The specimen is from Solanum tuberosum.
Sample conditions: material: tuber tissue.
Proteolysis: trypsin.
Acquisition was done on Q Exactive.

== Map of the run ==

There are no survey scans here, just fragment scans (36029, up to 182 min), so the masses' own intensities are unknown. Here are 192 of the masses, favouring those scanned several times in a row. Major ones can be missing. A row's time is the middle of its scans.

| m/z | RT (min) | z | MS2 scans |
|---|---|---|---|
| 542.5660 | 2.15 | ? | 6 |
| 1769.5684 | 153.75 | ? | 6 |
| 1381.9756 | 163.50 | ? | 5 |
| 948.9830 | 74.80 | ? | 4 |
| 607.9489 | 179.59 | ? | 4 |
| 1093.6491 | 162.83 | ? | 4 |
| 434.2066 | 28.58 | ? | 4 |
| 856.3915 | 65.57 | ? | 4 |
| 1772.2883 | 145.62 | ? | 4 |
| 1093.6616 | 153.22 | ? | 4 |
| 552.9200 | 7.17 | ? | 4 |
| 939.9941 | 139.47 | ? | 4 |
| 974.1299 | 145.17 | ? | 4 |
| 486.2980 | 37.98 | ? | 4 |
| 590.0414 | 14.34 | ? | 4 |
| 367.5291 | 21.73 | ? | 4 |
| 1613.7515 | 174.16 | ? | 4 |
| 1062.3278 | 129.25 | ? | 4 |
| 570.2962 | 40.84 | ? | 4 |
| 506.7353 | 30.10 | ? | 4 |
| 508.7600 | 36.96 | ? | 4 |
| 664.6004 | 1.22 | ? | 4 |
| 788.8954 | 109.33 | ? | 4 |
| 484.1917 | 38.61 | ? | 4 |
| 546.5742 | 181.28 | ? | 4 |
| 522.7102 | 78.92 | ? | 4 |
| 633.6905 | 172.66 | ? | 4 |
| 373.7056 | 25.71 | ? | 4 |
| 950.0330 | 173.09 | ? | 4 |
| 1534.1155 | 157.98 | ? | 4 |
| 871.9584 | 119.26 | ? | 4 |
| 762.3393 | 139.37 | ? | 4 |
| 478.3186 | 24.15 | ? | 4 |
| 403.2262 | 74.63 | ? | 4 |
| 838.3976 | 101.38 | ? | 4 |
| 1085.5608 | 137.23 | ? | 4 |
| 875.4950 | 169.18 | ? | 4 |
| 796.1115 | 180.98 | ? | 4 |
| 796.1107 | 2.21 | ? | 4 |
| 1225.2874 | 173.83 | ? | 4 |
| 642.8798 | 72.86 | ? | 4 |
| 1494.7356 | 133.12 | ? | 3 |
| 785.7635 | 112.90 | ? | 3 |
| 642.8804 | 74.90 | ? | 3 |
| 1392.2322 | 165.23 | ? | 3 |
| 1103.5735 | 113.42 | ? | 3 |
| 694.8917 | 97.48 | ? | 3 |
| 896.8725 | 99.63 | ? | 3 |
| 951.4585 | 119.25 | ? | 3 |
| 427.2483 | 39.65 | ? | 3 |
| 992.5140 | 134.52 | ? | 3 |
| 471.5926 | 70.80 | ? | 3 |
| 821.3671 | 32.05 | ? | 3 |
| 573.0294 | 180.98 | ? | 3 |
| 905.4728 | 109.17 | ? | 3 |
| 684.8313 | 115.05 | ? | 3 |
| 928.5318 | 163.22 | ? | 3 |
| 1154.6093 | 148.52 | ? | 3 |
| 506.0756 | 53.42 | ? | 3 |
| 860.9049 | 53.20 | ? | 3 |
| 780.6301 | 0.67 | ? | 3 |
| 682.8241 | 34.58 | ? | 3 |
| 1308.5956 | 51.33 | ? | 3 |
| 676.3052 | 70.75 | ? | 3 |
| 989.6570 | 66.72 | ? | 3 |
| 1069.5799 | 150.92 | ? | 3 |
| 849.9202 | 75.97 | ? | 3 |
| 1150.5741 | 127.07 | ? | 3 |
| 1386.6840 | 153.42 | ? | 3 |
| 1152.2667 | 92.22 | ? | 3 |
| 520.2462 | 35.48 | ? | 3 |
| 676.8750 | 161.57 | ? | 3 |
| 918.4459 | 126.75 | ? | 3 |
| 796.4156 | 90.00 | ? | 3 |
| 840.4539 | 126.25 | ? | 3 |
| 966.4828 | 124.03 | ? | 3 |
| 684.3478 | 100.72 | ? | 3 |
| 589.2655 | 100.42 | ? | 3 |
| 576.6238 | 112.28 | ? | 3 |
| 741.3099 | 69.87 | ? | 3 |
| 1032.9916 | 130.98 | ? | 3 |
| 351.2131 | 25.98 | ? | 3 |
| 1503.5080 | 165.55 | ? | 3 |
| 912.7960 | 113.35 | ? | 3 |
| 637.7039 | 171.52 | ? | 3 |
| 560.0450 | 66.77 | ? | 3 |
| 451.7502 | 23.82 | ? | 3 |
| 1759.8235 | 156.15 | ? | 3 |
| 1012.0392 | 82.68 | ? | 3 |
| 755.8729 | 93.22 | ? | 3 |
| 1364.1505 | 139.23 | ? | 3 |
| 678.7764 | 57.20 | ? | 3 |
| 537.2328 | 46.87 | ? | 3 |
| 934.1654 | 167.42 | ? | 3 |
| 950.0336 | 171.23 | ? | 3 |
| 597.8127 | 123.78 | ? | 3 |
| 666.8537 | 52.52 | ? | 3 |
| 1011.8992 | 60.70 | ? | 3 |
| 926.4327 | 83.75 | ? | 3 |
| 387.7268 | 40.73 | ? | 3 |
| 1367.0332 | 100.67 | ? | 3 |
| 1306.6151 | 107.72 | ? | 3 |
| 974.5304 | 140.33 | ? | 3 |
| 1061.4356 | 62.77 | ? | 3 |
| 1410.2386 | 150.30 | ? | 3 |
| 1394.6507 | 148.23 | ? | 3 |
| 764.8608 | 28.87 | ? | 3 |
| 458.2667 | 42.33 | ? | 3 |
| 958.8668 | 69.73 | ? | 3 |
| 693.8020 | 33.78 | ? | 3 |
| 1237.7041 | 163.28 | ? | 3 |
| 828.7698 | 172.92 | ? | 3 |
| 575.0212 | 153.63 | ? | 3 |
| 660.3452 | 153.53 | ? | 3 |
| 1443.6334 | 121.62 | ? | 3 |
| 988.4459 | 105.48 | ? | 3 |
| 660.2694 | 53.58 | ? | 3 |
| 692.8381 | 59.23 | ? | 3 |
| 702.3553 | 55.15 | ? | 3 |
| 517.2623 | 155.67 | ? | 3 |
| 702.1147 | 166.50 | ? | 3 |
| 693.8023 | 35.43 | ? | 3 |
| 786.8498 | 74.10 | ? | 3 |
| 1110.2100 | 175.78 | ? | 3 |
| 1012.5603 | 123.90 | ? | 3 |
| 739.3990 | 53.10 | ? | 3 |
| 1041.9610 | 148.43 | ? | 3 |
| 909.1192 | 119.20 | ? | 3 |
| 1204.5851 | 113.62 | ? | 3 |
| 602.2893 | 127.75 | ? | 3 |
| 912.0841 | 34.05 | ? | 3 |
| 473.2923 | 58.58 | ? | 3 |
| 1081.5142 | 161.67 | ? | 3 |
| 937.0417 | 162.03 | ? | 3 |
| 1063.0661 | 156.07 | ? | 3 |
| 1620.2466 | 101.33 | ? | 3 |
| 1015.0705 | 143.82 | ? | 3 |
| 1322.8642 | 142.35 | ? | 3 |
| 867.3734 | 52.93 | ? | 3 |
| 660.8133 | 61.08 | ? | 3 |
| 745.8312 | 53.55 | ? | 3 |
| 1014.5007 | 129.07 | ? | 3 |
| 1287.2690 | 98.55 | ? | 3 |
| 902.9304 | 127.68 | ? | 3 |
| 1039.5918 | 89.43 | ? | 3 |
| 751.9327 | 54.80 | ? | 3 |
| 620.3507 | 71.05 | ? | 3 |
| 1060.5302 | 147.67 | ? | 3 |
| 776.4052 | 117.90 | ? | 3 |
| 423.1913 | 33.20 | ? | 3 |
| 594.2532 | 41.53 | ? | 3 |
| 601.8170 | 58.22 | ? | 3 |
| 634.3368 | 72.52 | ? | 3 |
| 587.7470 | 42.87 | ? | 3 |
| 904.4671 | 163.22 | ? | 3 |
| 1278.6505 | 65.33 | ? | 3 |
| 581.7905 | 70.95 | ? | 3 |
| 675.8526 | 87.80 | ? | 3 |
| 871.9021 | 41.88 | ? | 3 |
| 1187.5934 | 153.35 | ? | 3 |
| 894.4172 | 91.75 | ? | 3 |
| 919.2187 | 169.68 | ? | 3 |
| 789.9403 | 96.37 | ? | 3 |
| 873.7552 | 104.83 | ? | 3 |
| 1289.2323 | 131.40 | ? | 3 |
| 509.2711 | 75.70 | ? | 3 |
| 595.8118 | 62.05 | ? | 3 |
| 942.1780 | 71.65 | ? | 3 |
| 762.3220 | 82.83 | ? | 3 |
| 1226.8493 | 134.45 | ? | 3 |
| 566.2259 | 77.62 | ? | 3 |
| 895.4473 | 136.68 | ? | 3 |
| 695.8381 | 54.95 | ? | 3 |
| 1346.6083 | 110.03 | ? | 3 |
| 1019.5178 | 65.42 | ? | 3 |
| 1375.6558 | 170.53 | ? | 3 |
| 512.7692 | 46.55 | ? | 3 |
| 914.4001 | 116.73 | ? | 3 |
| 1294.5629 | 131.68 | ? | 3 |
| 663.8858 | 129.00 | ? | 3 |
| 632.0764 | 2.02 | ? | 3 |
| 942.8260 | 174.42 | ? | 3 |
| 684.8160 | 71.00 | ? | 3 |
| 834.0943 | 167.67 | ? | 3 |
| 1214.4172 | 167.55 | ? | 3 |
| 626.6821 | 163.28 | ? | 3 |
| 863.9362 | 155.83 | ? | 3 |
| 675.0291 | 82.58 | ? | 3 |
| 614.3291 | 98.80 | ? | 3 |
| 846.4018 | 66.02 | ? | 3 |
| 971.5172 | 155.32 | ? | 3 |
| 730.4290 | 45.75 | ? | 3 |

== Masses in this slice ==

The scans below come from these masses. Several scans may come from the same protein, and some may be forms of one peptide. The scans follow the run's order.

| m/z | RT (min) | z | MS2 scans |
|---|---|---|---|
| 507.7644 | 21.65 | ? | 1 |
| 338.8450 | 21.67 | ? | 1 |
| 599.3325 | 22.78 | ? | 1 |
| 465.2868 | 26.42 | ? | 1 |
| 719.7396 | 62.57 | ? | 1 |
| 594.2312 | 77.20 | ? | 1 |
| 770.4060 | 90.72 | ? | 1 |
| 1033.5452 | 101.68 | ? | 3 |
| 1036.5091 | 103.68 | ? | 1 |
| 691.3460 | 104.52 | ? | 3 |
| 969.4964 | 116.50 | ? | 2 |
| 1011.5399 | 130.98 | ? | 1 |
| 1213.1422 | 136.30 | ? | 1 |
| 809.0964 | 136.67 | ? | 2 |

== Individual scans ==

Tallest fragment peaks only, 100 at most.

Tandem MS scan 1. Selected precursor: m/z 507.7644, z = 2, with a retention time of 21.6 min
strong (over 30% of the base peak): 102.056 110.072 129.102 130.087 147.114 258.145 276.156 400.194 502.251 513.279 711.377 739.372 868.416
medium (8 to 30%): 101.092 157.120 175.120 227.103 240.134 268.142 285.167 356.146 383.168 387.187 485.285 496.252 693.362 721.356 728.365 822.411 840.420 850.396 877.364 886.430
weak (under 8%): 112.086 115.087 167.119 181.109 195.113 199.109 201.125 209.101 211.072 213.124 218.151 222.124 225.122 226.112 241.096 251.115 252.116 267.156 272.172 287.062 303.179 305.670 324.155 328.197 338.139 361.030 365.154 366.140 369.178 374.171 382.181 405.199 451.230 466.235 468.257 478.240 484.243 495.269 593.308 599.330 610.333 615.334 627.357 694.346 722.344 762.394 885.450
Peptide call: QRDIPEEK
Certainty: 99%
Alternative assignments: none close
Peak labels:
* 147.114 = y1
* 276.156 = y2
* 405.199 = y3
* 502.251 = y4
* 615.334 = y5
* 285.167 = b2
* 400.194 = b3
* 513.279 = b4
* 610.333 = b5
* 305.670 = b5(2+)
* 739.372 = b6
* 868.416 = b7
* 129.102 = y1-H2O
* 130.087 = y1-NH3
* 258.145 = y2-H2O
* 387.187 = y3-H2O
* 484.243 = y4-H2O
* 267.156 = b2-H2O
* 268.142 = b2-NH3
* 382.181 = b3-H2O
* 383.168 = b3-NH3
* 495.269 = b4-H2O
* 496.252 = b4-NH3
* 593.308 = b5-NH3
* 721.356 = b6-H2O
* 722.344 = b6-NH3
* 485.285 = a4
* 711.377 = a6
* 840.420 = a7
* 199.109 = internal PE-CO
* 227.103 = internal PE
* 356.146 = internal PEE
* 102.056 = imm(E)
* 112.086 = imm(R-NH3)

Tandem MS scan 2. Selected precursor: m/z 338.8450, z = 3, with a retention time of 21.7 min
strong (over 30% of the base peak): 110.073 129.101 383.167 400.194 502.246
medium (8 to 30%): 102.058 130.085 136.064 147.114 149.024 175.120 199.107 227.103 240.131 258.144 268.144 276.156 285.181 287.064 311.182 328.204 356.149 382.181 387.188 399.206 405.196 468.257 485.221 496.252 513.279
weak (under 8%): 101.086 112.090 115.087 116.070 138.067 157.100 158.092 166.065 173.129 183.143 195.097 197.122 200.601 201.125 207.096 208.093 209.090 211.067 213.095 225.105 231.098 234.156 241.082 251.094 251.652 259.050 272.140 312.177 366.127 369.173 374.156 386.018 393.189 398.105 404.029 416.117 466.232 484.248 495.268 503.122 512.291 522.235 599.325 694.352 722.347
The same neutral mass as scan 1, at another charge and at about the same time. Recurring here: scan 1's b3, b4, y1, y2, y3 and y4.
Peptide call: QRDIPEEK
Certainty: 99%
Alternative assignments: none close
Peak labels:
* 147.114 = y1
* 276.156 = y2
* 405.196 = y3
* 502.246 = y4
* 400.194 = b3
* 200.601 = b3(2+)
* 513.279 = b4
* 130.085 = y1-NH3
* 258.144 = y2-H2O
* 387.188 = y3-H2O
* 484.248 = y4-H2O
* 485.221 = y4-NH3
* 268.144 = b2-NH3
* 382.181 = b3-H2O
* 383.167 = b3-NH3
* 495.268 = b4-H2O
* 496.252 = b4-NH3
* 722.347 = b6-NH3
* 199.107 = internal PE-CO
* 227.103 = internal PE

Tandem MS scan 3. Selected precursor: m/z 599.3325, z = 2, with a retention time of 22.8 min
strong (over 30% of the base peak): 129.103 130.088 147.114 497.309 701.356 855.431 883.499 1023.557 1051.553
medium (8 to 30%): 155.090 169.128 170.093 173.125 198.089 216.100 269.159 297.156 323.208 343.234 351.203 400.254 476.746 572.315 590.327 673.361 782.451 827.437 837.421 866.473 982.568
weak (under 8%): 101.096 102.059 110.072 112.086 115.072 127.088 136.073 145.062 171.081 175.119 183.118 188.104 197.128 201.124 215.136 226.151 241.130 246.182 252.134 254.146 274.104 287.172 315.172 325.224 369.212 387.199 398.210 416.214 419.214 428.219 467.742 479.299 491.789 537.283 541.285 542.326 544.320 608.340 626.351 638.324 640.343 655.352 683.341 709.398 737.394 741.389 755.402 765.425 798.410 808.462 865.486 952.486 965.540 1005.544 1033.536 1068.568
Peptide call: GGTVTREPGPVK
Certainty: 99%
Alternative assignments: none close
Peak labels:
* 147.114 = y1
* 246.182 = y2
* 343.234 = y3
* 400.254 = y4
* 497.309 = y5
* 626.351 = y6
* 782.451 = y7
* 883.499 = y8
* 982.568 = y9
* 491.789 = y9(2+)
* 216.100 = b3
* 416.214 = b5
* 572.315 = b6
* 701.356 = b7
* 798.410 = b8
* 855.431 = b9
* 428.219 = b9(2+)
* 952.486 = b10
* 476.746 = b10(2+)
* 1051.553 = b11
* 129.103 = y1-H2O
* 130.088 = y1-NH3
* 325.224 = y3-H2O
* 608.340 = y6-H2O
* 765.425 = y7-NH3
* 865.486 = y8-H2O
* 866.473 = y8-NH3
* 965.540 = y9-NH3
* 198.089 = b3-H2O
* 297.156 = b4-H2O
* 683.341 = b7-H2O
* 837.421 = b9-H2O
* 419.214 = b9-H2O(2+)
* 467.742 = b10-H2O(2+)
* 1033.536 = b11-H2O
* 188.104 = a3
* 544.320 = a6
* 673.361 = a7
* 827.437 = a9
* 1023.557 = a11
* 590.327 = precursor-H2O(2+)
* 197.128 = internal PV
* 201.124 = internal TV
* 252.134 = internal PGP
* 351.203 = internal PGPV
* 387.199 = internal TRE
* 112.086 = imm(R-NH3)

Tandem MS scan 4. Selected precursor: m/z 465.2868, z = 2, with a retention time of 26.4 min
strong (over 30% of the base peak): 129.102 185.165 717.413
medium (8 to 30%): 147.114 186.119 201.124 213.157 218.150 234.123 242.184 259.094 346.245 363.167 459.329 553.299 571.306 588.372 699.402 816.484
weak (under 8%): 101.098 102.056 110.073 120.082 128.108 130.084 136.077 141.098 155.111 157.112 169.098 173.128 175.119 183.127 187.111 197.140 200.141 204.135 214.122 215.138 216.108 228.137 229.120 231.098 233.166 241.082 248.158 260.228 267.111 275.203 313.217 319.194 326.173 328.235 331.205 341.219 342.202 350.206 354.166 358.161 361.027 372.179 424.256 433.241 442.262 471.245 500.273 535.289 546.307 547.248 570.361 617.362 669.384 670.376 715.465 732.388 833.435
Peptide call: LVEEIKAK
Certainty: 99%
Alternative assignments: none close
Peak labels:
* 147.114 = y1
* 218.150 = y2
* 346.245 = y3
* 459.329 = y4
* 588.372 = y5
* 717.413 = y6
* 816.484 = y7
* 213.157 = b2
* 342.202 = b3
* 471.245 = b4
* 129.102 = y1-H2O
* 130.084 = y1-NH3
* 200.141 = y2-H2O
* 201.124 = y2-NH3
* 328.235 = y3-H2O
* 570.361 = y5-H2O
* 699.402 = y6-H2O
* 350.206 = y6-H2O(2+)
* 185.165 = a2
* 229.120 = internal VE
* 231.098 = internal EE-CO
* 241.082 = internal EE-H2O
* 259.094 = internal EE
* 354.166 = internal EEI-H2O
* 358.161 = internal VEE
* 372.179 = internal EEI
* 500.273 = internal EEIK
* 102.056 = imm(E)

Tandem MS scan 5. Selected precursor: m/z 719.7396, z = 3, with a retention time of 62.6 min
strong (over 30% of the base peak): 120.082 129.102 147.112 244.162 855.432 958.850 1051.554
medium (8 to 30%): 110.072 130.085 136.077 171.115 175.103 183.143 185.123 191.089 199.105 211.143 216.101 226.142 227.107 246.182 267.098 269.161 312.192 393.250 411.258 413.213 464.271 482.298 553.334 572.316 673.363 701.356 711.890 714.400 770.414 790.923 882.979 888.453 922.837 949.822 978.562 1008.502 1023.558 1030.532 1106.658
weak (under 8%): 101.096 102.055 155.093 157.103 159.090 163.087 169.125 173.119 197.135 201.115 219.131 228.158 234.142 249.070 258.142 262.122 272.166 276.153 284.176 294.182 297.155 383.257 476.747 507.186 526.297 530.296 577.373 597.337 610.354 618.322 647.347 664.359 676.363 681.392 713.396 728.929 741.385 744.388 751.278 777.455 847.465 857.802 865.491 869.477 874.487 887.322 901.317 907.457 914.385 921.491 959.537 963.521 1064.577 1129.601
Against scan 3, this peptide measures about 959.55 Da heavier. The peaks in common include scan 3's b3, b6, b7, b9, b10(2+), b11, y1 and y2.
Peptide call: GGTVTREPGPVKGGSTVIAFVK
Certainty: 99%
Alternative assignments: none close
Peak labels:
* 147.112 = y1
* 246.182 = y2
* 393.250 = y3
* 577.373 = y5
* 978.562 = y10
* 1106.658 = y11
* 728.929 = y15(2+)
* 216.101 = b3
* 572.316 = b6
* 701.356 = b7
* 855.432 = b9
* 476.747 = b10(2+)
* 1051.554 = b11
* 647.347 = b14(2+)
* 741.385 = b16(2+)
* 790.923 = b17(2+)
* 847.465 = b18(2+)
* 882.979 = b19(2+)
* 129.102 = y1-H2O
* 130.085 = y1-NH3
* 297.155 = b4-H2O
* 673.363 = a7
* 1023.558 = a11
* 526.297 = internal PVKGGS
* 102.055 = imm(E)
* 120.082 = imm(F)

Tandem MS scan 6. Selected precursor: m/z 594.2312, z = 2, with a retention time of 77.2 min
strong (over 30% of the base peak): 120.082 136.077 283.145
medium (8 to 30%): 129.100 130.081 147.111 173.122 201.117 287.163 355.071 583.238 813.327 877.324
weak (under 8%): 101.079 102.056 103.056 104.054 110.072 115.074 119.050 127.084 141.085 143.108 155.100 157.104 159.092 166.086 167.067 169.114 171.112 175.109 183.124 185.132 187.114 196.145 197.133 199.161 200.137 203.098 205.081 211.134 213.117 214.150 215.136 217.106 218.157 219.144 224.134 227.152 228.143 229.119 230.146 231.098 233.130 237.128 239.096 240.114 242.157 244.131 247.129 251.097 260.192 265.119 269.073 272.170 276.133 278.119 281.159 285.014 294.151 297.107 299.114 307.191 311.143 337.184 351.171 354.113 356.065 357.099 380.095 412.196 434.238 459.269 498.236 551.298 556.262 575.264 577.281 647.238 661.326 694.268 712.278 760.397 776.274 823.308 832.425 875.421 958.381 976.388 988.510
Peptide call: FYTEC[Methylthio]FGM[Oxidation]K
Certainty: 99%
Alternative assignments: none close
Peak labels:
* 147.111 = y1
* 294.151 = y2
* 351.171 = y3
* 498.236 = y4
* 647.238 = y5
* 776.274 = y6
* 877.324 = y7
* 311.143 = b2
* 434.238 = y4-CH4SO
* 583.238 = y5-CH4SO
* 712.278 = y6-CH4SO
* 813.327 = y7-CH4SO
* 976.388 = y8-CH4SO
* 283.145 = a2
* 231.098 = internal TE
* 265.119 = internal YT
* 380.095 = internal TEC[Methylthio]
* 102.056 = imm(E)
* 104.054 = imm(M)
* 120.082 = imm(F)
* 136.077 = imm(Y)

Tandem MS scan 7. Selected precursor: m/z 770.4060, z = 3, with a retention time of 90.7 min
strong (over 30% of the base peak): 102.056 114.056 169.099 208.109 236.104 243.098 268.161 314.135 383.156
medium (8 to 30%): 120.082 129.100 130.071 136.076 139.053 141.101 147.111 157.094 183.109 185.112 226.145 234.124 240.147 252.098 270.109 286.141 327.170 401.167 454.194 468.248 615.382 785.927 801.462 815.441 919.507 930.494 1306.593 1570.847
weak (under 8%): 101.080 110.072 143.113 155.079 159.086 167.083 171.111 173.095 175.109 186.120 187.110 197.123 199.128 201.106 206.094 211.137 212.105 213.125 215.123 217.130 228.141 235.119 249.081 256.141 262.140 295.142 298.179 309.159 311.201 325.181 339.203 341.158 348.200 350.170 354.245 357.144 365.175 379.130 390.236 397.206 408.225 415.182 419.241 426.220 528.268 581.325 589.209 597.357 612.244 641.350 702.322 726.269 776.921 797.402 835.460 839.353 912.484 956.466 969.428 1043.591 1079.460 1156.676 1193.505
Peptide call: [Acetyl]-AEASAPAVPSTELLEWPKKDK
Certainty: 99%
Alternative assignments: none close
Peak labels:
* 147.111 = y1
* 262.140 = y2
* 390.236 = y3
* 615.382 = y5
* 801.462 = y6
* 930.494 = y7
* 1043.591 = y8
* 1156.676 = y9
* 1570.847 = y13
* 785.927 = y13(2+)
* 835.460 = y14(2+)
* 919.507 = y16(2+)
* 114.056 = b1
* 243.098 = b2
* 314.135 = b3
* 401.167 = b4
* 187.110 = y3-NH3(2+)
* 912.484 = y7-H2O
* 776.921 = y13-H2O(2+)
* 383.156 = b4-H2O
* 454.194 = b5-H2O
* 286.141 = a3
* 339.203 = internal APAV
* 415.182 = internal PSTE
* 528.268 = internal PSTEL
* 641.350 = internal PSTELL
* 102.056 = imm(E)

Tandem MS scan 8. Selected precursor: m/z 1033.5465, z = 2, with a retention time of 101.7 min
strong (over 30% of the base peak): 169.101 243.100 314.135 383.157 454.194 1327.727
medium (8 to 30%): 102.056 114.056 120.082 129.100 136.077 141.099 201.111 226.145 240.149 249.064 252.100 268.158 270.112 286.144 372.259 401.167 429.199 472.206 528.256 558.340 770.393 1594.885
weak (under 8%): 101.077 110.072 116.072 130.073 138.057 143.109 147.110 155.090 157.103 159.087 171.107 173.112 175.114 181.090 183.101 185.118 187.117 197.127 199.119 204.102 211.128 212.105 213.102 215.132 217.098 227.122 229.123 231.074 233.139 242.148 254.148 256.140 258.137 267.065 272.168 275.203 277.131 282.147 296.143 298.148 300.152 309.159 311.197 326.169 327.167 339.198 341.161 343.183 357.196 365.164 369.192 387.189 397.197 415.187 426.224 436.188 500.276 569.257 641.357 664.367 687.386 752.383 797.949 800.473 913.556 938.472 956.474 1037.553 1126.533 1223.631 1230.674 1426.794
Relative to scan 7, this peptide measures about 243.12 Da lighter. The peaks in common include that scan's b1, b2, b3, b4 and y1. Shifted by that mass: scan 7's y5 to 372.259 (y3 here), y6 to 558.340 (y4 here), y7 to 687.386 (y5 here), y8 to 800.473 (y6 here), y9 to 913.556 (y7 here).
Peptide call: [Acetyl]-AEASAPAVPSTELLEWPKK
Certainty: 99%
Alternative assignments: none close
Peak labels:
* 147.110 = y1
* 275.203 = y2
* 372.259 = y3
* 558.340 = y4
* 687.386 = y5
* 800.473 = y6
* 913.556 = y7
* 1230.674 = y10
* 1327.727 = y11
* 664.367 = y11(2+)
* 1426.794 = y12
* 1594.885 = y14
* 797.949 = y14(2+)
* 114.056 = b1
* 243.100 = b2
* 314.135 = b3
* 401.167 = b4
* 472.206 = b5
* 569.257 = b6
* 383.157 = b4-H2O
* 454.194 = b5-H2O
* 286.144 = a3
* 197.127 = internal VP
* 327.167 = internal ASAP
* 102.056 = imm(E)

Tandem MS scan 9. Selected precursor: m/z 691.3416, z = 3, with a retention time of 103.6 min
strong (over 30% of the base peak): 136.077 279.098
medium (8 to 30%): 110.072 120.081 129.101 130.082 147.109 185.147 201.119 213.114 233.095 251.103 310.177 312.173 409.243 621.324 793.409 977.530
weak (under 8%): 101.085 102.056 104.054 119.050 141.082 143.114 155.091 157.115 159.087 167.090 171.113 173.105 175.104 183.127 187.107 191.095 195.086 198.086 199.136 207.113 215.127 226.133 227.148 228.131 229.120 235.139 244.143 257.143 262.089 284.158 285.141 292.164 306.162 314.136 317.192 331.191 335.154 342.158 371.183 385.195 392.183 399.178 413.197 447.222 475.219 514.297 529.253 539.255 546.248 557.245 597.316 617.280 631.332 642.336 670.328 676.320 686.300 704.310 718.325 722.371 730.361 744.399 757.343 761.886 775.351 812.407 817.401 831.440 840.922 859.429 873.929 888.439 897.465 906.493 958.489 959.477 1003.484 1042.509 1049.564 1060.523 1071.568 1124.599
Peptide call: YDIGTGFGHFAIATPDVYK
Certainty: 99%
Alternative assignments: none close
Peak labels:
* 310.177 = y2
* 409.243 = y3
* 621.324 = y5
* 722.371 = y6
* 793.409 = y7
* 906.493 = y8
* 977.530 = y9
* 1124.599 = y10
* 631.332 = y11(2+)
* 761.886 = y14(2+)
* 812.407 = y15(2+)
* 840.922 = y16(2+)
* 897.465 = y17(2+)
* 279.098 = b2
* 392.183 = b3
* 129.101 = y1-H2O
* 292.164 = y2-H2O
* 251.103 = a2
* 171.113 = internal IG
* 195.086 = internal GH
* 229.120 = internal DI
* 314.136 = internal TPD
* 342.158 = internal FGH
* 399.178 = internal GFGH
* 475.219 = internal PDVY
* 110.072 = imm(H)
* 120.081 = imm(F)
* 136.077 = imm(Y)

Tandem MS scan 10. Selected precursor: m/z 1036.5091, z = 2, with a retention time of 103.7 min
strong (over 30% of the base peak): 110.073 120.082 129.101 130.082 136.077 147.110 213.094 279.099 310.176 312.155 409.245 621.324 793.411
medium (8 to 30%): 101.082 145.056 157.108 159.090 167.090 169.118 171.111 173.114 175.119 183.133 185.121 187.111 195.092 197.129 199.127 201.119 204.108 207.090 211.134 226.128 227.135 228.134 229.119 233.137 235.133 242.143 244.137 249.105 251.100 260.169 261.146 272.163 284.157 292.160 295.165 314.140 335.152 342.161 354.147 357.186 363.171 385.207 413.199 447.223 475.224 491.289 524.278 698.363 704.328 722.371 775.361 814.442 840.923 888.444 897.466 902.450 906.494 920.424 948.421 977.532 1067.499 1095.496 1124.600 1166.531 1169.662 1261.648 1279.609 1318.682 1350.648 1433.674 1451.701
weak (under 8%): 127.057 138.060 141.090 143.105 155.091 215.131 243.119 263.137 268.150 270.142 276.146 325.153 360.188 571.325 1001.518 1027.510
The same neutral mass as scan 9, at another charge and at about the same time. Recurring here: scan 9's y5, y6, y7, y8, y9, y10, y16(2+) and y17(2+).
Peptide call: YDIGTGFGHFAIATPDVYK
Certainty: 99%
Alternative assignments: none close
Peak labels:
* 310.176 = y2
* 409.245 = y3
* 621.324 = y5
* 722.371 = y6
* 793.411 = y7
* 906.494 = y8
* 977.532 = y9
* 1124.600 = y10
* 1261.648 = y11
* 1318.682 = y12
* 840.923 = y16(2+)
* 897.466 = y17(2+)
* 279.099 = b2
* 948.421 = b9
* 1095.496 = b10
* 1166.531 = b11
* 1279.609 = b12
* 1350.648 = b13
* 1451.701 = b14
* 129.101 = y1-H2O
* 1433.674 = b14-H2O
* 251.100 = a2
* 920.424 = a9
* 1067.499 = a10
* 1027.510 = precursor-H2O(2+)
* 171.111 = internal IG
* 229.119 = internal DI
* 263.137 = internal VY
* 272.163 = internal IGT
* 312.155 = internal PDV
* 110.073 = imm(H)
* 120.082 = imm(F)
* 136.077 = imm(Y)

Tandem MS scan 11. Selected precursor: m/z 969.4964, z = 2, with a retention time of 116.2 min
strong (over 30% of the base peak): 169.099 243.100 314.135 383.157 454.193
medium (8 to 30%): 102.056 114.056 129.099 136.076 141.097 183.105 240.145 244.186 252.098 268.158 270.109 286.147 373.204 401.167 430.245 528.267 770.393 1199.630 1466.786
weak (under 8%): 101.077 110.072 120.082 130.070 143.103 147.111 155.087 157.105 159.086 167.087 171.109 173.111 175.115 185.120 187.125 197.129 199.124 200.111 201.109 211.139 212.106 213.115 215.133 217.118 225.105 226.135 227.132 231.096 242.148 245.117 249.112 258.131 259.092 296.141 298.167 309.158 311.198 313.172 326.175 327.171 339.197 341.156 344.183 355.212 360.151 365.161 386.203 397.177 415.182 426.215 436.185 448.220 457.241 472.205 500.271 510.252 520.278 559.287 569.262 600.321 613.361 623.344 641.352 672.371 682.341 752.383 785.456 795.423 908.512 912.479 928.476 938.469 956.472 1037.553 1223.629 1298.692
Compared with scan 8, the neutral mass is about 128.10 Da lighter. The peaks in common include that scan's b1, b2, b3, b4, b5, b6 and y1. Shifted by that mass: scan 8's y4 to 430.245 (y3 here), y5 to 559.287 (y4 here), y6 to 672.371 (y5 here), y7 to 785.456 (y6 here), y11 to 1199.630 (y10 here).
Peptide call: [Acetyl]-AEASAPAVPSTELLEWPK
Certainty: 99%
Alternative assignments: none close
Peak labels:
* 147.111 = y1
* 430.245 = y3
* 559.287 = y4
* 672.371 = y5
* 785.456 = y6
* 1199.630 = y10
* 600.321 = y10(2+)
* 1298.692 = y11
* 1466.786 = y13
* 114.056 = b1
* 243.100 = b2
* 314.135 = b3
* 401.167 = b4
* 472.205 = b5
* 569.262 = b6
* 383.157 = b4-H2O
* 454.193 = b5-H2O
* 197.129 = internal VP
* 231.096 = internal TE
* 344.183 = internal TEL
* 415.182 = internal PSTE
* 528.267 = internal PSTEL
* 641.352 = internal PSTELL
* 102.056 = imm(E)

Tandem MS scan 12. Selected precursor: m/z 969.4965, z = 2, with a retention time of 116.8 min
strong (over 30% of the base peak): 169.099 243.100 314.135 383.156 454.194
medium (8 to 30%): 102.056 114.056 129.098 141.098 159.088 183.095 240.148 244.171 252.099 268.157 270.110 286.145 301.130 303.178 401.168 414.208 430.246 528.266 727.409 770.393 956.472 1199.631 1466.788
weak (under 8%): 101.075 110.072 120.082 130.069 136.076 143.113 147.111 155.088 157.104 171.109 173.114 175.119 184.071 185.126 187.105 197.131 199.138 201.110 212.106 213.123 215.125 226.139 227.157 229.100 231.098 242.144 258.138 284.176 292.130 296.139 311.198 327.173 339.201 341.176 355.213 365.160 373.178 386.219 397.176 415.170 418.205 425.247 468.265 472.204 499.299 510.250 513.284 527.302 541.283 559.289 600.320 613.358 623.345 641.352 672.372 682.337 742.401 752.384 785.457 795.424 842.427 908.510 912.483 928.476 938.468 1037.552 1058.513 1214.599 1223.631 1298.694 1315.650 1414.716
The same precursor as scan 11. Recurring here: scan 11's y3, y4, y5, y6, y10, y10(2+), y11 and y13.
Peptide call: [Acetyl]-AEASAPAVPSTELLEWPK
Certainty: 99%
Alternative assignments: none close
Peak labels:
* 147.111 = y1
* 430.246 = y3
* 559.289 = y4
* 672.372 = y5
* 785.457 = y6
* 1199.631 = y10
* 600.320 = y10(2+)
* 1298.694 = y11
* 1466.788 = y13
* 114.056 = b1
* 243.100 = b2
* 314.135 = b3
* 401.168 = b4
* 472.204 = b5
* 541.283 = y4-H2O
* 383.156 = b4-H2O
* 454.194 = b5-H2O
* 169.099 = internal AP
* 231.098 = internal TE
* 339.201 = internal APAV
* 528.266 = internal PSTEL
* 641.352 = internal PSTELL
* 102.056 = imm(E)

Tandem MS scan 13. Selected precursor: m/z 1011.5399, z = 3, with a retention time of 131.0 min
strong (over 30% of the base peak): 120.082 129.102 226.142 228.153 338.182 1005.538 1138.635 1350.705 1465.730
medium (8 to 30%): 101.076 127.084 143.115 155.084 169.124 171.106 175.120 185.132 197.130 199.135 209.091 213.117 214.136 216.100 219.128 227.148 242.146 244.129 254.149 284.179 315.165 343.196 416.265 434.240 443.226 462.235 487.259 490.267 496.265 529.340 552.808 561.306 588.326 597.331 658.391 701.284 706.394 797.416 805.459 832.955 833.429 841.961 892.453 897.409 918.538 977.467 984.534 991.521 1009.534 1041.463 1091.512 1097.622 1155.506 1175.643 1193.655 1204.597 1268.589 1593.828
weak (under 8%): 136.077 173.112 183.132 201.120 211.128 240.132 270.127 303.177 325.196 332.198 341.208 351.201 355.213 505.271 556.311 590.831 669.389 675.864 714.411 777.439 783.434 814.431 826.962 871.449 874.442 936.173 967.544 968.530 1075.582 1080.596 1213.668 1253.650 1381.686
Peptide call: EPGPVKGGSTVIAFVKDPDGYLFEILQR
Certainty: 99%
Alternative assignments: none close
Peak labels:
* 175.120 = y1
* 303.177 = y2
* 416.265 = y3
* 529.340 = y4
* 658.391 = y5
* 805.459 = y6
* 918.538 = y7
* 1138.635 = y9
* 1253.650 = y10
* 1350.705 = y11
* 675.864 = y11(2+)
* 1465.730 = y12
* 1593.828 = y13
* 797.416 = y13(2+)
* 936.173 = y26(3+)
* 968.530 = y27(3+)
* 1009.534 = b11
* 505.271 = b11(2+)
* 1193.655 = b13
* 597.331 = b13(2+)
* 841.961 = b17(2+)
* 561.306 = y9-NH3(2+)
* 209.091 = b2-H2O
* 462.235 = b5-H2O
* 892.453 = b10-H2O
* 991.521 = b11-H2O
* 496.265 = b11-H2O(2+)
* 552.808 = b12-H2O(2+)
* 1175.643 = b13-H2O
* 588.326 = b13-H2O(2+)
* 832.955 = b17-H2O(2+)
* 1005.538 = precursor-H2O(3+)
* 254.149 = internal GPV
* 332.198 = internal IAF
* 343.196 = internal VKD
* 351.201 = internal PGPV
* 490.267 = internal FVKD
* 120.082 = imm(F)
* 136.077 = imm(Y)

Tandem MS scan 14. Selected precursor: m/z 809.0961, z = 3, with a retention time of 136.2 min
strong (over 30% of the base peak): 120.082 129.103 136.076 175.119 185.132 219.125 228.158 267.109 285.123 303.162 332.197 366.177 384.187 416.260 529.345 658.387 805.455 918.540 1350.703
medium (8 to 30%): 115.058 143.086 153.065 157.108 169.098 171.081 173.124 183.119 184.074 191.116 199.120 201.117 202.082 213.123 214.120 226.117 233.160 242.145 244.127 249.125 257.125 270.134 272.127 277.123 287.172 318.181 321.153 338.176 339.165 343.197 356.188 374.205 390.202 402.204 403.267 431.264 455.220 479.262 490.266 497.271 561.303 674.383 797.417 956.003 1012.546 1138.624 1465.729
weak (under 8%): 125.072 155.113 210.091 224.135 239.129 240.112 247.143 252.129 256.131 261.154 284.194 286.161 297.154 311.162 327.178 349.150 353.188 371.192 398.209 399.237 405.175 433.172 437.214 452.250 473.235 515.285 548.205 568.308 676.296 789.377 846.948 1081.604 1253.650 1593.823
Against scan 13, this peptide measures about 607.33 Da lighter. Shared peaks include scan 13's y6, y7, y9, y10, y11, y12, y13 and y13(2+).
Peptide call: GGSTVIAFVKDPDGYLFEILQR
Certainty: 99%
Alternative assignments: none close
Peak labels:
* 175.119 = y1
* 416.260 = y3
* 529.345 = y4
* 658.387 = y5
* 805.455 = y6
* 918.540 = y7
* 1081.604 = y8
* 1138.624 = y9
* 1253.650 = y10
* 1350.703 = y11
* 1465.729 = y12
* 1593.823 = y13
* 797.417 = y13(2+)
* 846.948 = y14(2+)
* 956.003 = y16(2+)
* 1012.546 = y17(2+)
* 202.082 = b3
* 515.285 = b6
* 157.108 = y1-H2O
* 399.237 = y3-NH3
* 561.303 = y9-NH3(2+)
* 184.074 = b3-H2O
* 384.187 = b5-H2O
* 497.271 = b6-H2O
* 568.308 = b7-H2O
* 244.127 = internal KD
* 247.143 = internal FV
* 284.194 = internal VIA
* 318.181 = internal AFV
* 332.197 = internal IAF
* 343.197 = internal VKD
* 390.202 = internal LFE
* 431.264 = internal VIAF
* 433.172 = internal PDGY
* 490.266 = internal FVKD
* 120.082 = imm(F)
* 136.076 = imm(Y)

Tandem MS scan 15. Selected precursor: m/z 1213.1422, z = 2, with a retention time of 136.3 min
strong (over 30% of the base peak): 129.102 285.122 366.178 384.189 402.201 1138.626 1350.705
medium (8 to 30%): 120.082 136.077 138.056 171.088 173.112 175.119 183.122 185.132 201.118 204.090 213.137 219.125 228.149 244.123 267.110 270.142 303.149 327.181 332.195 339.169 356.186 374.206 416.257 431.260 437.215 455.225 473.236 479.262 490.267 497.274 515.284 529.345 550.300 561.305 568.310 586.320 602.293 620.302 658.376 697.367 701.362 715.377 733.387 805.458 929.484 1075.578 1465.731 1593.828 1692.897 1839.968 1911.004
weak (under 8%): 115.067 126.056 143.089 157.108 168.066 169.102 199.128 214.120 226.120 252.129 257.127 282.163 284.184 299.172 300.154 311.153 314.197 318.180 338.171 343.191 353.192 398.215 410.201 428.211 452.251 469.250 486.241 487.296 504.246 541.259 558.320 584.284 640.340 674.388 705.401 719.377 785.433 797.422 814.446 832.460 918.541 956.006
The same neutral mass as scan 14, at another charge and at about the same time. The peaks in common include that scan's y6, y7, y9, y11, y12, y13, y13(2+) and y16(2+).
Peptide call: GGSTVIAFVKDPDGYLFEILQR
Certainty: 99%
Alternative assignments: none close
Peak labels:
* 175.119 = y1
* 529.345 = y4
* 805.458 = y6
* 918.541 = y7
* 1138.626 = y9
* 1350.705 = y11
* 1465.731 = y12
* 1593.828 = y13
* 797.422 = y13(2+)
* 1692.897 = y14
* 1839.968 = y15
* 1911.004 = y16
* 956.006 = y16(2+)
* 402.201 = b5
* 515.284 = b6
* 586.320 = b7
* 733.387 = b8
* 832.460 = b9
* 1075.578 = b11
* 157.108 = y1-H2O
* 285.122 = b4-H2O
* 384.189 = b5-H2O
* 497.274 = b6-H2O
* 568.310 = b7-H2O
* 715.377 = b8-H2O
* 814.446 = b9-H2O
* 374.206 = a5
* 318.180 = internal AFV
* 332.195 = internal IAF
* 490.267 = internal FVKD
* 120.082 = imm(F)
* 136.077 = imm(Y)

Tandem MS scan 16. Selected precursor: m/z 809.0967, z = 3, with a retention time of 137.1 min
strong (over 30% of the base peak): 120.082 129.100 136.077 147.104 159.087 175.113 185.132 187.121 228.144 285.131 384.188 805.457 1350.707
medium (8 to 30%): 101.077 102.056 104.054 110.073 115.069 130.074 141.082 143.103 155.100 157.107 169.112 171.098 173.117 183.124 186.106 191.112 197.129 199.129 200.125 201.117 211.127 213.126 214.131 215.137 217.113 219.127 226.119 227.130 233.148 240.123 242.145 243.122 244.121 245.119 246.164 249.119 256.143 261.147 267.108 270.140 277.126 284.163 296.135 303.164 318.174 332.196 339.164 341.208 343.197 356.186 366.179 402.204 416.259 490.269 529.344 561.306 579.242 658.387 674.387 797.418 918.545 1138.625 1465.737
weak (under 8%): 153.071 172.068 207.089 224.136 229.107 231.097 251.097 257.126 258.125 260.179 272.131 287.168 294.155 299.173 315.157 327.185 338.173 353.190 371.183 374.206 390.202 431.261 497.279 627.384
Same neutral mass as scan 15, in a different charge state. The peaks in common include scan 15's b5, y4, y6, y7, y9, y11, y12 and y13(2+).
Peptide call: GGSTVIAFVKDPDGYLFEILQR
Certainty: 90%
Alternative assignments: none close
Peak labels:
* 416.259 = y3
* 529.344 = y4
* 658.387 = y5
* 805.457 = y6
* 918.545 = y7
* 1138.625 = y9
* 1350.707 = y11
* 1465.737 = y12
* 797.418 = y13(2+)
* 402.204 = b5
* 157.107 = y1-H2O
* 200.125 = y3-NH3(2+)
* 561.306 = y9-NH3(2+)
* 384.188 = b5-H2O
* 497.279 = b6-H2O
* 374.206 = a5
* 332.196 = internal IAF
* 343.197 = internal VKD
* 390.202 = internal LFE
* 490.269 = internal FVKD
* 102.056 = imm(E)
* 120.082 = imm(F)
* 136.077 = imm(Y)

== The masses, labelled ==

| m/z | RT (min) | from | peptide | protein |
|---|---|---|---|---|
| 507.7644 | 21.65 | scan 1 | QRDIPEEK | Lactoylglutathione lyase (M1BCZ9) |
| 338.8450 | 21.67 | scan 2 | QRDIPEEK | Lactoylglutathione lyase (M1BCZ9) |
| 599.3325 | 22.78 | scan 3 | GGTVTREPGPVK | Lactoylglutathione lyase (M1BCZ9) |
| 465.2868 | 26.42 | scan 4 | LVEEIKAK | Lactoylglutathione lyase (M1BCZ9) |
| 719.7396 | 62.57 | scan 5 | GGTVTREPGPVKGGSTVIAFVK | Lactoylglutathione lyase (M1BCZ9) |
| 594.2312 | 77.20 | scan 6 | FYTEC[Methylthio]FGM[Oxidation]K | Lactoylglutathione lyase (M1BCZ9) |
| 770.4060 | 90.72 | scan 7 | [Acetyl]-AEASAPAVPSTELLEWPKKDK | Lactoylglutathione lyase (M1BCZ9) |
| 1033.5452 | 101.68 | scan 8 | [Acetyl]-AEASAPAVPSTELLEWPKK | Lactoylglutathione lyase (M1BCZ9) |
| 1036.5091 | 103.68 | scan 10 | YDIGTGFGHFAIATPDVYK | Lactoylglutathione lyase (M1BCZ9) |
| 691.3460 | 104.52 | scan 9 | YDIGTGFGHFAIATPDVYK | Lactoylglutathione lyase (M1BCZ9) |
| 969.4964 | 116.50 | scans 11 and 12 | [Acetyl]-AEASAPAVPSTELLEWPK | Lactoylglutathione lyase (M1BCZ9) |
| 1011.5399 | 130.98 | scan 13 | EPGPVKGGSTVIAFVKDPDGYLFEILQR | Lactoylglutathione lyase (M1BCZ9) |
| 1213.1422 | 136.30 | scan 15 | GGSTVIAFVKDPDGYLFEILQR | Lactoylglutathione lyase (M1BCZ9) |
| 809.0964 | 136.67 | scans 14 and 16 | GGSTVIAFVKDPDGYLFEILQR | Lactoylglutathione lyase (M1BCZ9) |

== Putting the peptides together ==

- Scans 1, 2, 3, 4, 5, 6, 7, 8, 9, 10, 11, 12, 13, 14, 15 and 16: 11 peptides of Lactoylglutathione lyase (LOC102599485, M1BCZ9). These scans cover residues 2-22, 41-49, 53-60 and 88-148 of its 292 residues.